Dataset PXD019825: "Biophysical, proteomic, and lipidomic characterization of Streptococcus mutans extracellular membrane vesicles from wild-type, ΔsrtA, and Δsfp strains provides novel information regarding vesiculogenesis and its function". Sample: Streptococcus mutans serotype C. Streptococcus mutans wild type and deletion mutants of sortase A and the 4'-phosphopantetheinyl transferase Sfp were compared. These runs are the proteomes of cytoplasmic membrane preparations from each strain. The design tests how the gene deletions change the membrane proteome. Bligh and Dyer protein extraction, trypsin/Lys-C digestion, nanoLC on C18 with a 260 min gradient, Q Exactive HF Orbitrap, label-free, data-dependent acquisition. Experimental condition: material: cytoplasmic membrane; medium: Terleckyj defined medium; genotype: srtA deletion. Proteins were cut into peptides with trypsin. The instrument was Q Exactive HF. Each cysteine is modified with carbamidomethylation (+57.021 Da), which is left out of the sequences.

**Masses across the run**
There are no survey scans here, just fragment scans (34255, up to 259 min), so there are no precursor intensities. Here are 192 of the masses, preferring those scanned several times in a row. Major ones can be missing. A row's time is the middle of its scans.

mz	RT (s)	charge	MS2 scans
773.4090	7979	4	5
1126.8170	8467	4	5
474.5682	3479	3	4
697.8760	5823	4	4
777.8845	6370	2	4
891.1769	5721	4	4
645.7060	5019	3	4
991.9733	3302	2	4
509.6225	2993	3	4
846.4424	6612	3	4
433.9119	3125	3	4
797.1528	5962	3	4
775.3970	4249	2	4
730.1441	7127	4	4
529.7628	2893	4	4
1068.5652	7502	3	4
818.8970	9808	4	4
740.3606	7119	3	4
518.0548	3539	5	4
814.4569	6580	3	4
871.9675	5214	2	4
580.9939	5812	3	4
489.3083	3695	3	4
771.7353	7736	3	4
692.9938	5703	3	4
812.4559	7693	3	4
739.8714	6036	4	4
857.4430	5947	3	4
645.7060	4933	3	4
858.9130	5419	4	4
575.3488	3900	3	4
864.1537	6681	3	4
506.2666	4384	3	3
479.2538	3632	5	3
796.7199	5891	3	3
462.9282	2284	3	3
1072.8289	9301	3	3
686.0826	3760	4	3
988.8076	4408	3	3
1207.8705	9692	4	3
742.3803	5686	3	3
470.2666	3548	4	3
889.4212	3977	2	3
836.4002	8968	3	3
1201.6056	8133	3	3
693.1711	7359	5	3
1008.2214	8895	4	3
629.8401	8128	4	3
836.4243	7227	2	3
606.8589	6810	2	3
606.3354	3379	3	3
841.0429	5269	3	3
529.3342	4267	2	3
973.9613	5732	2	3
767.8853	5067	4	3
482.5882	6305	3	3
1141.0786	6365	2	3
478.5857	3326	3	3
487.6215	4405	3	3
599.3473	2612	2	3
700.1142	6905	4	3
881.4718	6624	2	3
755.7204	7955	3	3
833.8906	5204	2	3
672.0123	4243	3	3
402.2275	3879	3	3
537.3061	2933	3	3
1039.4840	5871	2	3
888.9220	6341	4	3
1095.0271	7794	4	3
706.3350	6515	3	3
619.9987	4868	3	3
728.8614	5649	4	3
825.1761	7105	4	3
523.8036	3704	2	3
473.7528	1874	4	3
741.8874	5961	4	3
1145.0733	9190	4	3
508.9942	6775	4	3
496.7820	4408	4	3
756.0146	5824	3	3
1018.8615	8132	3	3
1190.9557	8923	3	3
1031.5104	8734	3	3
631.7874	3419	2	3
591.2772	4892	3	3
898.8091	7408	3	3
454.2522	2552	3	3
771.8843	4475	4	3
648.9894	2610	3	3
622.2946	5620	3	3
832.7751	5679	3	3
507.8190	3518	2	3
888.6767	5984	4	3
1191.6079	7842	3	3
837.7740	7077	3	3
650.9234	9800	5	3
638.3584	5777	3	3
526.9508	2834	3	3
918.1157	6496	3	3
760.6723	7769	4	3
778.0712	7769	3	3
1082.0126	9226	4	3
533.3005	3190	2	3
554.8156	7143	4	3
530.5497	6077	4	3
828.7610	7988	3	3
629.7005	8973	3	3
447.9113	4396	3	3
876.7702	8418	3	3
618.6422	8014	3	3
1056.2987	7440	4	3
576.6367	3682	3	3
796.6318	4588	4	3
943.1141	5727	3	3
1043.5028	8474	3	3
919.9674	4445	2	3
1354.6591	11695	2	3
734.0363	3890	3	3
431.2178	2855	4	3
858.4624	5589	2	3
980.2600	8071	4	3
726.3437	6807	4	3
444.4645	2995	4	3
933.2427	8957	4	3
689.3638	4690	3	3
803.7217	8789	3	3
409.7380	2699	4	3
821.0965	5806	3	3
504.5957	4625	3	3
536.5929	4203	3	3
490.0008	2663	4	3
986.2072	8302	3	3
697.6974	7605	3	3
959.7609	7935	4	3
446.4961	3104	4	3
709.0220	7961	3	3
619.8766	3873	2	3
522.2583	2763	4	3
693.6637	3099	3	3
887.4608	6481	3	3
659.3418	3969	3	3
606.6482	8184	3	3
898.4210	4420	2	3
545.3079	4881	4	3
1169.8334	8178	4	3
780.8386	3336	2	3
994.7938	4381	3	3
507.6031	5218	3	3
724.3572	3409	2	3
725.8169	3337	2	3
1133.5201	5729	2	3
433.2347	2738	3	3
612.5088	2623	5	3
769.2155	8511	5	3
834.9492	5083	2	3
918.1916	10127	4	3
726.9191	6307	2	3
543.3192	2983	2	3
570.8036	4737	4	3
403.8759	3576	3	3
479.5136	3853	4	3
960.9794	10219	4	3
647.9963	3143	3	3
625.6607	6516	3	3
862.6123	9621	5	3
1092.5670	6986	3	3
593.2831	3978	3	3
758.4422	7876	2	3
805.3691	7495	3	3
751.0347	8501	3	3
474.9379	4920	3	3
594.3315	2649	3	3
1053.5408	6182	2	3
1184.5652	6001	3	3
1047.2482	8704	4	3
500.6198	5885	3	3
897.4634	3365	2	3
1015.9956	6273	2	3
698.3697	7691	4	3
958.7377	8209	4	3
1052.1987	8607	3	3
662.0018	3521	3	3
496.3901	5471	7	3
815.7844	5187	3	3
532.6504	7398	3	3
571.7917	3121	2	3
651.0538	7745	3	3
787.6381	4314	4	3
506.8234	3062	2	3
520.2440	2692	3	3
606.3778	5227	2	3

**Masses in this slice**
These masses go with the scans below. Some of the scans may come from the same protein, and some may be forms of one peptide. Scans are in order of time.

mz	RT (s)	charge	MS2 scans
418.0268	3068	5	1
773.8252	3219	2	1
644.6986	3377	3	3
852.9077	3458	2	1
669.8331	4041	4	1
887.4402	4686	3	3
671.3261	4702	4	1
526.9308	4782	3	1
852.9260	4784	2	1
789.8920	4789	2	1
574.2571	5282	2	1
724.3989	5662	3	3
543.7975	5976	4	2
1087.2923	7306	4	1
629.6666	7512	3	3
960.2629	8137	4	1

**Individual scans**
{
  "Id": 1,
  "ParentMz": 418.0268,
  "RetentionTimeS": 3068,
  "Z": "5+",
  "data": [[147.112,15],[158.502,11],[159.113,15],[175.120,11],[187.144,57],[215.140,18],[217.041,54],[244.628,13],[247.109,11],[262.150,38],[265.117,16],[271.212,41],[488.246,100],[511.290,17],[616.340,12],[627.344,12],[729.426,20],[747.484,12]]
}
Top hit: MKINQYIDHTLLKPESR (90%)
From: Deoxyribose-phosphate aldolase (deoC, Q8DU34)
Interpreted peaks: 175.120 [y1], 262.150 [y2], 488.246 [y4], 244.628 [y4^2], 616.340 [y5], 729.426 [y6], 187.144 [internal TL-28], 215.140 [internal TL]

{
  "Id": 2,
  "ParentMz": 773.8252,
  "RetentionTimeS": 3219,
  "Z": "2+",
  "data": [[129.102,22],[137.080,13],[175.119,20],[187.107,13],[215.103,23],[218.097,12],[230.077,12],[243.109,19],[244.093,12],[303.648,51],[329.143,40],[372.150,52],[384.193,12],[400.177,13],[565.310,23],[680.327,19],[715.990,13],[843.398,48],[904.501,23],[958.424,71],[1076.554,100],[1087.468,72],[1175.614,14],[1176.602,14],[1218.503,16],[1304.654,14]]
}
Top hit: VDNMEDYDQVYR (99%)
From: ATP-grasp domain-containing protein (SMU_1321c, Q8DTL4)
Interpreted peaks: 175.119 [y1], 565.310 [y4], 680.327 [y5], 843.398 [y6], 958.424 [y7], 1087.468 [y8], 1218.503 [y9], 215.103 [b2], 329.143 [b3], 187.107 [a2], 230.077 [internal DN], 244.093 [internal DQ]

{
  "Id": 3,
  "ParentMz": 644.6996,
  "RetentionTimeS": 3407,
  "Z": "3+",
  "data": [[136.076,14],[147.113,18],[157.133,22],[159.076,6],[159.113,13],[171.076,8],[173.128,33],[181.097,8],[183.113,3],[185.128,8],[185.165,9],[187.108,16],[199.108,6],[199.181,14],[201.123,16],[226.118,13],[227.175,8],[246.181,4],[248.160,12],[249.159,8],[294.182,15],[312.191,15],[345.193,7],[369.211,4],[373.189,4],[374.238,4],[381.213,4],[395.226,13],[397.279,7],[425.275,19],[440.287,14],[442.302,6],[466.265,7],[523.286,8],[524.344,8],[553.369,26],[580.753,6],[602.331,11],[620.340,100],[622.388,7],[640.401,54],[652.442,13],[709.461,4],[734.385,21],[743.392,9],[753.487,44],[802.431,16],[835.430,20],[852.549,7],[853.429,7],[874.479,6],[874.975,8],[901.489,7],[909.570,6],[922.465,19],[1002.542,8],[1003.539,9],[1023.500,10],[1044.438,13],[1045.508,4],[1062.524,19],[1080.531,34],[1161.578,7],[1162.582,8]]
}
Top hit: TVKPTILVGTSTNPGAFTK (99%)
From: Malolactic enzyme (IGS65_008360, A0AAX1K1Q5)
Interpreted peaks: 147.113 [y1], 248.160 [y2], 395.226 [y3], 466.265 [y4], 523.286 [y5], 620.340 [y6], 734.385 [y7], 835.430 [y8], 922.465 [y9], 1023.500 [y10], 1080.531 [y11], 802.431 [y16^2], 201.123 [b2], 640.401 [b6], 753.487 [b7], 852.549 [b8], 909.570 [b9], 602.331 [y6-18], 1062.524 [y11-18], 1161.578 [y12-18], 1162.582 [y12-17], 183.113 [b2-18], 312.191 [b3-17], 622.388 [b6-18], 173.128 [a2], 159.076 [internal GT], 181.097 [internal PT-18], 199.108 [internal PT], 199.181 [internal IL-28], 226.118 [internal PGA], 227.175 [internal IL], 373.189 [internal PGAF], 425.275 [internal PTIL], 440.287 [internal KPTI], 524.344 [internal PTILV]

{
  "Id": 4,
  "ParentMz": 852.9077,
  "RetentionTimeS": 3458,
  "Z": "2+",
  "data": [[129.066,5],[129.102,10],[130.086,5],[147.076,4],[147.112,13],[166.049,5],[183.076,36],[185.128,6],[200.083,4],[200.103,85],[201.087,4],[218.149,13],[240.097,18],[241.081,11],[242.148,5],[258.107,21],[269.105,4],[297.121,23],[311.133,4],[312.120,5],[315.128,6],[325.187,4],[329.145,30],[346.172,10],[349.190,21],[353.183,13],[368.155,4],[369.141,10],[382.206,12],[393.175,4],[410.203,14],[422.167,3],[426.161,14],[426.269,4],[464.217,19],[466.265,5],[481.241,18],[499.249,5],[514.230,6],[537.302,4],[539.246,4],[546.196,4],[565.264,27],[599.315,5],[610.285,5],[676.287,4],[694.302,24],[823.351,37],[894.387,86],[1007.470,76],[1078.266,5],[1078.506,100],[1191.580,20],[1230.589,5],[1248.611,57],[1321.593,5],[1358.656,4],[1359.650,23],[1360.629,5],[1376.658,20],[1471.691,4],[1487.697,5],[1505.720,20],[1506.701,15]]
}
Top hit: AQEQGLALAEETDMAK (99%)
From: Malolactic enzyme (IGS65_008360, A0AAX1K1Q5)
Interpreted peaks: 147.112 [y1], 218.149 [y2], 349.190 [y3], 464.217 [y4], 565.264 [y5], 694.302 [y6], 823.351 [y7], 894.387 [y8], 1007.470 [y9], 1078.506 [y10], 1191.580 [y11], 1248.611 [y12], 1376.658 [y13], 1505.720 [y14], 200.103 [b2], 329.145 [b3], 514.230 [b5], 129.102 [y1-18], 130.086 [y1-17], 1358.656 [y13-18], 1359.650 [y13-17], 183.076 [b2-17], 311.133 [b3-18], 312.120 [b3-17], 610.285 [b6-17], 185.128 [internal LA], 201.087 [internal AE], 240.097 [internal QE-18], 242.148 [internal GLA], 258.107 [internal QE], 297.121 [internal EQG-18], 315.128 [internal EQG]

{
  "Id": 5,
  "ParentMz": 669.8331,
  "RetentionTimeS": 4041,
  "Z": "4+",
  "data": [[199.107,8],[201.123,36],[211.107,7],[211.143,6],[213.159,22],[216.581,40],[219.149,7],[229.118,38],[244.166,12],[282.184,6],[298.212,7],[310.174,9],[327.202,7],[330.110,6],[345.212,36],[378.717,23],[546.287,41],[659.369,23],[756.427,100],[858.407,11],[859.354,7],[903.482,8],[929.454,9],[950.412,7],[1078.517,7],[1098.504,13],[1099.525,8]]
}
Top hit: EVVEAM(ox)CENTERPVIFPISNPTK (90%)
From: Malolactic enzyme (IGS65_008360, A0AAX1K1Q5)
Interpreted peaks: 345.212 [y3], 546.287 [y5], 659.369 [y6], 756.427 [y7], 378.717 [y7^2], 903.482 [y8], 229.118 [b2], 327.202 [y3-18], 211.107 [b2-18], 310.174 [b3-18], 201.123 [a2], 199.107 [internal PT], 211.143 [internal PI], 213.159 [internal VI]

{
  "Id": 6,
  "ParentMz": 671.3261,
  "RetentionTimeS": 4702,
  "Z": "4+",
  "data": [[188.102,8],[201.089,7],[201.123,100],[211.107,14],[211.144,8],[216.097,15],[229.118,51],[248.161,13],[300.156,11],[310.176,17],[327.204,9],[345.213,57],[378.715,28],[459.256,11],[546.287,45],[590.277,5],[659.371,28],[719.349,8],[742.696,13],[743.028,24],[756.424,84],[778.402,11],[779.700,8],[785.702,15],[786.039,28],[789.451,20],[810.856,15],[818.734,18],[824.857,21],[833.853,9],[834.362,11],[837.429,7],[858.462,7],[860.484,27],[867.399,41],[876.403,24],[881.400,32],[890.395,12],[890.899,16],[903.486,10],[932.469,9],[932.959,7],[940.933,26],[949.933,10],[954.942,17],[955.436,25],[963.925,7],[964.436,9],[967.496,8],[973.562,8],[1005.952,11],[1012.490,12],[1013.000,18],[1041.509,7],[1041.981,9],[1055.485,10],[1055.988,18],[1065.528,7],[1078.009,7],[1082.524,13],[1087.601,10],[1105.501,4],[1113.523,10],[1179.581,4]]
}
Against scan 5, this peptide measures about 5.97 Da heavier. The peaks in common include that scan's b2, y3, y5, y6, y7, y7^2 and y8.
Top hit: EVVEAMCENTERPVIFPISNPTK with a sodium ion in place of a proton (+21.982 Da); the site is not settled (90%)
From: Malolactic enzyme (IGS65_008360, A0AAX1K1Q5)
Interpreted peaks: 248.161 [y2], 345.213 [y3], 459.256 [y4], 546.287 [y5], 659.371 [y6], 756.424 [y7], 378.715 [y7^2], 903.486 [y8], 932.469 [y16^2], 1012.490 [y17^2], 1078.009 [y18^2], 1113.523 [y19^2], 742.696 [y19^3], 785.702 [y20^3], 818.734 [y21^3], 229.118 [b2], 833.853 [b14^2], 890.395 [b15^2], 963.925 [b16^2], 327.204 [y3-18], 211.107 [b2-18], 310.176 [b3-18], 824.857 [b14-18^2], 881.400 [b15-18^2], 954.942 [b16-18^2], 955.436 [b16-17^2], 201.123 [a2], 188.102 [internal NT-28], 211.144 [internal PI], 216.097 [internal NT], 300.156 [internal VEA], 743.028 [y19^3 isotope], 786.039 [y20^3 isotope], 834.362 [b14^2 isotope], 890.899 [b15^2 isotope], 1013.000 [y17^2 isotope]

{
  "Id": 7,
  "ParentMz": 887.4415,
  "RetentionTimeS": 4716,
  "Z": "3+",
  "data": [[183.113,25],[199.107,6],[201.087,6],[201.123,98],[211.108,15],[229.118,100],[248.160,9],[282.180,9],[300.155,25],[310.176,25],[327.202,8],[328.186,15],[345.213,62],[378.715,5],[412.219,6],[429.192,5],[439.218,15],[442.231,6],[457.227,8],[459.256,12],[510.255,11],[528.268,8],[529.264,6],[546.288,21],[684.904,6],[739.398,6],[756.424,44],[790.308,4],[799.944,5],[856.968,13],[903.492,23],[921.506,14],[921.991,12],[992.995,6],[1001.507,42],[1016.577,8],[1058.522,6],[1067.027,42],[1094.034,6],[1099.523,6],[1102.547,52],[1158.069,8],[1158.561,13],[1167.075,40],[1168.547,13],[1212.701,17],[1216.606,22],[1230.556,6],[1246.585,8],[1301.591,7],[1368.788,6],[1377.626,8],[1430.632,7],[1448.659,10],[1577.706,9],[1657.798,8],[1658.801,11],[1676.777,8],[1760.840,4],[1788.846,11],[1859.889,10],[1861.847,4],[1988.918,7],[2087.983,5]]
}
Compared with scan 5, this peptide measures about 16.00 Da lighter. Recurring here: that scan's b2, y3, y5, y7, y7^2 and y8.
Top hit: EVVEAMCENTERPVIFPISNPTK (99%)
From: Malolactic enzyme (IGS65_008360, A0AAX1K1Q5)
Interpreted peaks: 248.160 [y2], 345.213 [y3], 459.256 [y4], 546.288 [y5], 756.424 [y7], 378.715 [y7^2], 903.492 [y8], 1016.577 [y9], 1212.701 [y11], 1368.788 [y12], 684.904 [y12^2], 799.944 [y14^2], 856.968 [y15^2], 1001.507 [y17^2], 1067.027 [y18^2], 1102.547 [y19^2], 1167.075 [y20^2], 1216.606 [y21^2], 229.118 [b2], 328.186 [b3], 457.227 [b4], 528.268 [b5], 1158.561 [b20^2], 327.202 [y3-18], 442.231 [y4-17], 529.264 [y5-17], 739.398 [y7-17], 992.995 [y17-17^2], 1058.522 [y18-17^2], 1094.034 [y19-17^2], 1158.069 [y20-18^2], 211.108 [b2-18], 310.176 [b3-18], 439.218 [b4-18], 510.255 [b5-18], 201.123 [a2], 199.107 [internal PT], 201.087 [internal EA], 300.155 [internal VEA], 412.219 [internal PISN]

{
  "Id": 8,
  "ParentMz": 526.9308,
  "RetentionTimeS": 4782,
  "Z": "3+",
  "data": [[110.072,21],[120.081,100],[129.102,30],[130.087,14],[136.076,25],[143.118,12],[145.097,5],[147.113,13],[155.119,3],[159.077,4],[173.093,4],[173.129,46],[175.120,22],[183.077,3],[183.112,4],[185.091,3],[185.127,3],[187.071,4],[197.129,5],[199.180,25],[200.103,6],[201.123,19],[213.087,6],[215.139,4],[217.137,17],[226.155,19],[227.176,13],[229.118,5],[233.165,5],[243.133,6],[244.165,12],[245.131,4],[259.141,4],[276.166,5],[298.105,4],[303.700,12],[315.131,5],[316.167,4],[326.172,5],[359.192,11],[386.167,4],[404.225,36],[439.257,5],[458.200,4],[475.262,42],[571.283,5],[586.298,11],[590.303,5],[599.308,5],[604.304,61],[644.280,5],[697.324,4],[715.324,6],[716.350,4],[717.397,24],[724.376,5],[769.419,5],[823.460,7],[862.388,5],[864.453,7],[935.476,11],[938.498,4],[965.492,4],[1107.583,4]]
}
Top hit: SLEDAQAFIEAGATR (99%)
From: Deoxyribose-phosphate aldolase (deoC, Q8DU34)
Interpreted peaks: 175.120 [y1], 276.166 [y2], 404.225 [y4], 475.262 [y5], 604.304 [y6], 717.397 [y7], 359.192 [y7^2], 864.453 [y8], 935.476 [y9], 201.123 [b2], 644.280 [b6], 715.324 [b7], 862.388 [b8], 259.141 [y2-17], 586.298 [y6-18], 183.112 [b2-18], 697.324 [b7-18], 173.129 [a2], 145.097 [internal AT-28], 159.077 [internal DA-28], 173.093 [internal AT], 187.071 [internal DA], 200.103 [internal AQ], 215.139 [internal LE-28], 243.133 [internal LE], 315.131 [internal DAQ], 386.167 [internal DAQA], 120.081 [immonium F]

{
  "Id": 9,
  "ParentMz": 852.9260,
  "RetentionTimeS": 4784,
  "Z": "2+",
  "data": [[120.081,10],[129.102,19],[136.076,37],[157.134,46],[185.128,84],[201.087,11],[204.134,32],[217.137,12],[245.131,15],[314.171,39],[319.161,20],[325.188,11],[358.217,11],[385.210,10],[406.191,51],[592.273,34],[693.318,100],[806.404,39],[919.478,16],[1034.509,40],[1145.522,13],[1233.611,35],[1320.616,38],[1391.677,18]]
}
Top hit: LAEASAQDLITWSDGK (99%)
From: Malolactic enzyme (IGS65_008360, A0AAX1K1Q5)
Interpreted peaks: 204.134 [y2], 319.161 [y3], 406.191 [y4], 592.273 [y5], 693.318 [y6], 806.404 [y7], 919.478 [y8], 1034.509 [y9], 1233.611 [y11], 1391.677 [y13], 185.128 [b2], 314.171 [b3], 385.210 [b4], 129.102 [y1-18], 157.134 [a2], 201.087 [internal AE]

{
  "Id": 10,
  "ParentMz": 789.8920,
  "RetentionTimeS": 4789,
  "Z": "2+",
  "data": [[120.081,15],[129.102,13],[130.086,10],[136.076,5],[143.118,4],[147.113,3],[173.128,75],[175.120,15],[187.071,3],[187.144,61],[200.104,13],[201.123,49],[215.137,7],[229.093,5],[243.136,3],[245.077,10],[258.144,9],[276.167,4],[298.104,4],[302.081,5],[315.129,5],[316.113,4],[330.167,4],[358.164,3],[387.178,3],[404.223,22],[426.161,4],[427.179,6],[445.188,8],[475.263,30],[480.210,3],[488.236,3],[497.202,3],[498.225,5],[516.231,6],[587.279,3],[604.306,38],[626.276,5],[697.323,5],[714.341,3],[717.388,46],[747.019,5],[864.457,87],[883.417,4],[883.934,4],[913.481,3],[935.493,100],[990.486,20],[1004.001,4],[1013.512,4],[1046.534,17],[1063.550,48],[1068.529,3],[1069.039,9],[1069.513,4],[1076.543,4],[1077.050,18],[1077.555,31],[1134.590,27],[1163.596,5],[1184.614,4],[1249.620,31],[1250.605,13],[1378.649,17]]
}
The same neutral mass as scan 8, in a different charge state and at about the same time. Shared peaks include scan 8's y1, y2, y4, y5, y6, y7, y8 and y9.
Top hit: SLEDAQAFIEAGATR (99%)
From: Deoxyribose-phosphate aldolase (deoC, Q8DU34)
Interpreted peaks: 175.120 [y1], 276.167 [y2], 404.223 [y4], 475.263 [y5], 604.306 [y6], 717.388 [y7], 864.457 [y8], 935.493 [y9], 1063.550 [y10], 1134.590 [y11], 1249.620 [y12], 1378.649 [y13], 201.123 [b2], 330.167 [b3], 445.188 [b4], 516.231 [b5], 587.279 [y6-17], 1046.534 [y10-17], 427.179 [b4-18], 498.225 [b5-18], 626.276 [b6-18], 697.323 [b7-18], 173.128 [a2], 488.236 [a5], 187.071 [internal DA], 200.104 [internal AQ], 215.137 [internal LE-28], 243.136 [internal LE], 245.077 [internal ED], 298.104 [internal EDA-18], 315.129 [internal DAQ], 316.113 [internal EDA], 358.164 [internal LED], 120.081 [immonium F]

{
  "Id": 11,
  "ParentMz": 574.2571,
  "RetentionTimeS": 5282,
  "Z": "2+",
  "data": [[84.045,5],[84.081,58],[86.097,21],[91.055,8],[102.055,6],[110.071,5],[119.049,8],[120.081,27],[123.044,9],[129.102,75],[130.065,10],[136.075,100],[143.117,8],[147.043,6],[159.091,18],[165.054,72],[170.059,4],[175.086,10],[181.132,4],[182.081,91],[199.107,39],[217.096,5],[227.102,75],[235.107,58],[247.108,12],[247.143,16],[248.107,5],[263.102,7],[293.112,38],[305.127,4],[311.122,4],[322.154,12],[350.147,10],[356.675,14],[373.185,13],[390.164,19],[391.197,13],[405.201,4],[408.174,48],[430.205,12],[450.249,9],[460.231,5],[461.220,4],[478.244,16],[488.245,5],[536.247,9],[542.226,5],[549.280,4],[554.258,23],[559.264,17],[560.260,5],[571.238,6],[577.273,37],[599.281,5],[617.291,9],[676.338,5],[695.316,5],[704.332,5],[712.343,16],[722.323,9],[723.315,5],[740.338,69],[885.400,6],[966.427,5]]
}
Top hit: DFKWYPEY (99%)
From: Malolactic enzyme (IGS65_008360, A0AAX1K1Q5)
Interpreted peaks: 182.081 [y1], 311.122 [y2], 408.174 [y3], 571.238 [y4], 885.400 [y6], 263.102 [b2], 391.197 [b3], 577.273 [b4], 740.338 [b5], 966.427 [b7], 293.112 [y2-18], 390.164 [y3-18], 373.185 [b3-18], 559.264 [b4-18], 722.323 [b5-18], 723.315 [b5-17], 235.107 [a2], 549.280 [a4], 712.343 [a5], 199.107 [internal PE-28], 227.102 [internal PE], 322.154 [internal WY-28], 350.147 [internal WY], 478.244 [internal KWY], 84.045 [immonium E-18], 84.081 [immonium K-17], 102.055 [immonium E], 120.081 [immonium F], 136.075 [immonium Y], 159.091 [immonium W]

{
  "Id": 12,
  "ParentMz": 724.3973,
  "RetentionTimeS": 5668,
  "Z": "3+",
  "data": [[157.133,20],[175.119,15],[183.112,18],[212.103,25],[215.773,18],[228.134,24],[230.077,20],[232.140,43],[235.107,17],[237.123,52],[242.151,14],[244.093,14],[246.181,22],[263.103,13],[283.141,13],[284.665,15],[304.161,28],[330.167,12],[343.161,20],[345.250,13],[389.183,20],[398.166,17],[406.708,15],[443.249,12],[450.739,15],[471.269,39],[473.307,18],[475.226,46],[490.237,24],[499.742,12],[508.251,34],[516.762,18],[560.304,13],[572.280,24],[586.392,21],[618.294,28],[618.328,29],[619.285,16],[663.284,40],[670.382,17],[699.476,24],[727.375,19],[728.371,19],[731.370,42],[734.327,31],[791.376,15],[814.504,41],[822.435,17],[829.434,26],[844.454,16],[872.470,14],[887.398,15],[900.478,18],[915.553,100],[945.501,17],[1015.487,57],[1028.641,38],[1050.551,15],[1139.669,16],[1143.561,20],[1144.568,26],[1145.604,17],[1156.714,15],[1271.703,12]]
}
Top hit: KRADFPNADQLTDLLQVVK (99%)
From: Malolactic enzyme (IGS65_008360, A0AAX1K1Q5)
Interpreted peaks: 246.181 [y2], 345.250 [y3], 473.307 [y4], 586.392 [y5], 699.476 [y6], 814.504 [y7], 915.553 [y8], 1028.641 [y9], 471.269 [b4], 618.328 [b5], 829.434 [b7], 900.478 [b8], 450.739 [b8^2], 1015.487 [b9], 508.251 [b9^2], 1143.561 [b10], 572.280 [b10^2], 1139.669 [y10-17], 406.708 [b7-17^2], 499.742 [b9-17^2], 872.470 [a8], 212.103 [internal PN], 228.134 [internal QV], 235.107 [internal DF-28], 242.151 [internal QL], 244.093 [internal DQ], 263.103 [internal DF], 283.141 [internal PNA], 330.167 [internal LTD], 398.166 [internal PNAD], 443.249 [internal LTDL], 490.237 [internal RADF], 1144.568 [b10 isotope]

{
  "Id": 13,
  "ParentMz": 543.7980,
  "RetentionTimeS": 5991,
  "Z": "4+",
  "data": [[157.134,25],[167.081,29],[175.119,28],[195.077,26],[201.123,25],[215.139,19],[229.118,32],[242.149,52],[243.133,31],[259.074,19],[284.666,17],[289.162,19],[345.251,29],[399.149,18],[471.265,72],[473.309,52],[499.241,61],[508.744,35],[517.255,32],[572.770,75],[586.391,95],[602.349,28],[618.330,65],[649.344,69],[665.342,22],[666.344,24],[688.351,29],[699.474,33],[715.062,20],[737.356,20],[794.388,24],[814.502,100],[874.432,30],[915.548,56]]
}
Compared with scan 12, this peptide measures about 0.99 Da heavier. Recurring here: scan 12's b4, b5, y3, y4, y5, y6, y7 and y8. Shifted by that mass, divided by the ion's charge: scan 12's b9^2 to 508.744, b10^2 to 572.770.
Top hit: KRADFPN(deam)ADQLTDLLQVVK (90%)
From: Malolactic enzyme (IGS65_008360, A0AAX1K1Q5)
Interpreted peaks: 345.251 [y3], 473.309 [y4], 586.391 [y5], 699.474 [y6], 814.502 [y7], 915.548 [y8], 471.265 [b4], 618.330 [b5], 508.744 [b9^2], 572.770 [b10^2], 737.356 [b13^2], 201.123 [internal DL-28], 215.139 [internal LT], 229.118 [internal DL], 242.149 [internal QL], 399.149 [internal PN(deam)AD]

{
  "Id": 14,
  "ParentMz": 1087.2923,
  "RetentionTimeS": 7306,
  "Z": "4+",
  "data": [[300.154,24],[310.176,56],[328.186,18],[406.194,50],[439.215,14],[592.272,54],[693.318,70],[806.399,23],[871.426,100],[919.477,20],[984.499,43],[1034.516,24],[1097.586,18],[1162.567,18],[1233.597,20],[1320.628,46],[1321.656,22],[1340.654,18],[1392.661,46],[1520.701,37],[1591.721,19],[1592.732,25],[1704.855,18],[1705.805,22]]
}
Against scan 9, the neutral mass is about 2641.30 Da heavier. Recurring here: that scan's y4, y5, y6, y7, y8, y9 and y11.
Top hit: EVVEAMCENTERPVIFPISNPTKLAEASAQDLITWSDGK (90%)
From: Malolactic enzyme (IGS65_008360, A0AAX1K1Q5)
Interpreted peaks: 406.194 [y4], 592.272 [y5], 693.318 [y6], 806.399 [y7], 919.477 [y8], 1034.516 [y9], 1162.567 [y10], 1233.597 [y11], 1320.628 [y12], 1520.701 [y14], 1704.855 [y16], 328.186 [b3], 1321.656 [b23^2], 310.176 [b3-18], 439.215 [b4-18], 1705.805 [b31-17^2], 300.154 [internal VEA]

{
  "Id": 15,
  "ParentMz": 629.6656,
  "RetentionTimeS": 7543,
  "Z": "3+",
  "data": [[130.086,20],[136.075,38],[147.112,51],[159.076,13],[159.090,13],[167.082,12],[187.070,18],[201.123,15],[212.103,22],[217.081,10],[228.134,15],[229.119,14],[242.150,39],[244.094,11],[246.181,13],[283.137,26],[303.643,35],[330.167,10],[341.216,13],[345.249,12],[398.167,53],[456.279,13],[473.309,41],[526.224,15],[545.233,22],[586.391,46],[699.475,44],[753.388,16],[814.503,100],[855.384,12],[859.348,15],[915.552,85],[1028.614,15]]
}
Against scan 12, the neutral mass is about 284.20 Da lighter. Recurring here: scan 12's y2, y3, y4, y5, y6, y7 and y8. Moved by the same mass: scan 12's b4 to 187.070 (b2 here), b7 to 545.233 (b5 here), b10 to 859.348 (b8 here).
Top hit: ADFPNADQLTDLLQVVK (99%)
From: Malolactic enzyme (IGS65_008360, A0AAX1K1Q5)
Interpreted peaks: 147.112 [y1], 246.181 [y2], 345.249 [y3], 473.309 [y4], 586.391 [y5], 699.475 [y6], 814.503 [y7], 915.552 [y8], 187.070 [b2], 545.233 [b5], 859.348 [b8], 130.086 [y1-17], 456.279 [y4-17], 159.076 [a2], 201.123 [internal DL-28], 212.103 [internal PN], 217.081 [internal TD], 228.134 [internal QV], 229.119 [internal DL], 242.150 [internal QL], 244.094 [internal DQ], 283.137 [internal PNA], 330.167 [internal LTD], 341.216 [internal LQV], 398.167 [internal PNAD], 526.224 [internal PNADQ]

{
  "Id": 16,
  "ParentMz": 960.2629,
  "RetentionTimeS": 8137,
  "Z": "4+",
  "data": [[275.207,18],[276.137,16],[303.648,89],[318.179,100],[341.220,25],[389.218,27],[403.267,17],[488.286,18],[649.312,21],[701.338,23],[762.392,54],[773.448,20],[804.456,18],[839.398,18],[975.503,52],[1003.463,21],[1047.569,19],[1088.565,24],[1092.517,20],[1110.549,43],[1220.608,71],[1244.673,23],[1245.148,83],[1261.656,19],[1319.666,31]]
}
Top hit: unidentified

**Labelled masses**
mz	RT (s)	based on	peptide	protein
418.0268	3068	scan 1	MKINQYIDHTLLKPESR	deoC
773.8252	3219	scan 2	VDNMEDYDQVYR	ATP-grasp domain-containing protein (Q8DTL4)
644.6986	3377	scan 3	TVKPTILVGTSTNPGAFTK	Malolactic enzyme (A0AAX1K1Q5)
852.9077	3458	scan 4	AQEQGLALAEETDMAK	Malolactic enzyme (A0AAX1K1Q5)
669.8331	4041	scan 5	EVVEAM(ox)CENTERPVIFPISNPTK	Malolactic enzyme (A0AAX1K1Q5)
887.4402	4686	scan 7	EVVEAMCENTERPVIFPISNPTK	Malolactic enzyme (A0AAX1K1Q5)
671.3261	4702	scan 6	EVVEAMCENTERPVIFPISNPTK and a sodium ion in place of a proton (+21.982 Da), position not fixed by the fragments	Malolactic enzyme (A0AAX1K1Q5)
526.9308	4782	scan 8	SLEDAQAFIEAGATR	deoC
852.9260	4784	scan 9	LAEASAQDLITWSDGK	Malolactic enzyme (A0AAX1K1Q5)
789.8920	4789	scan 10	SLEDAQAFIEAGATR	deoC
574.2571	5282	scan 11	DFKWYPEY	Malolactic enzyme (A0AAX1K1Q5)
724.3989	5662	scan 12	KRADFPNADQLTDLLQVVK	Malolactic enzyme (A0AAX1K1Q5)
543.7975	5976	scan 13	KRADFPN(deam)ADQLTDLLQVVK	Malolactic enzyme (A0AAX1K1Q5)
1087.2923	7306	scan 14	EVVEAMCENTERPVIFPISNPTKLAEASAQDLITWSDGK	Malolactic enzyme (A0AAX1K1Q5)
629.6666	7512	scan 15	ADFPNADQLTDLLQVVK	Malolactic enzyme (A0AAX1K1Q5)
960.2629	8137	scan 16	not assigned	-

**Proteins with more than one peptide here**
- Scans 1, 8 and 10: 2 peptides of Deoxyribose-phosphate aldolase (deoC, Q8DU34). These scans cover residues 1-17 and 187-201 of its 220 residues.
- Scans 3, 4, 5, 6, 7, 9, 11, 12, 13, 14 and 15: 8 peptides of Malolactic enzyme (IGS65_008360, A0AAX1K1Q5). These scans cover residues 346-422, 514-529 and 533-540 of its 540 residues.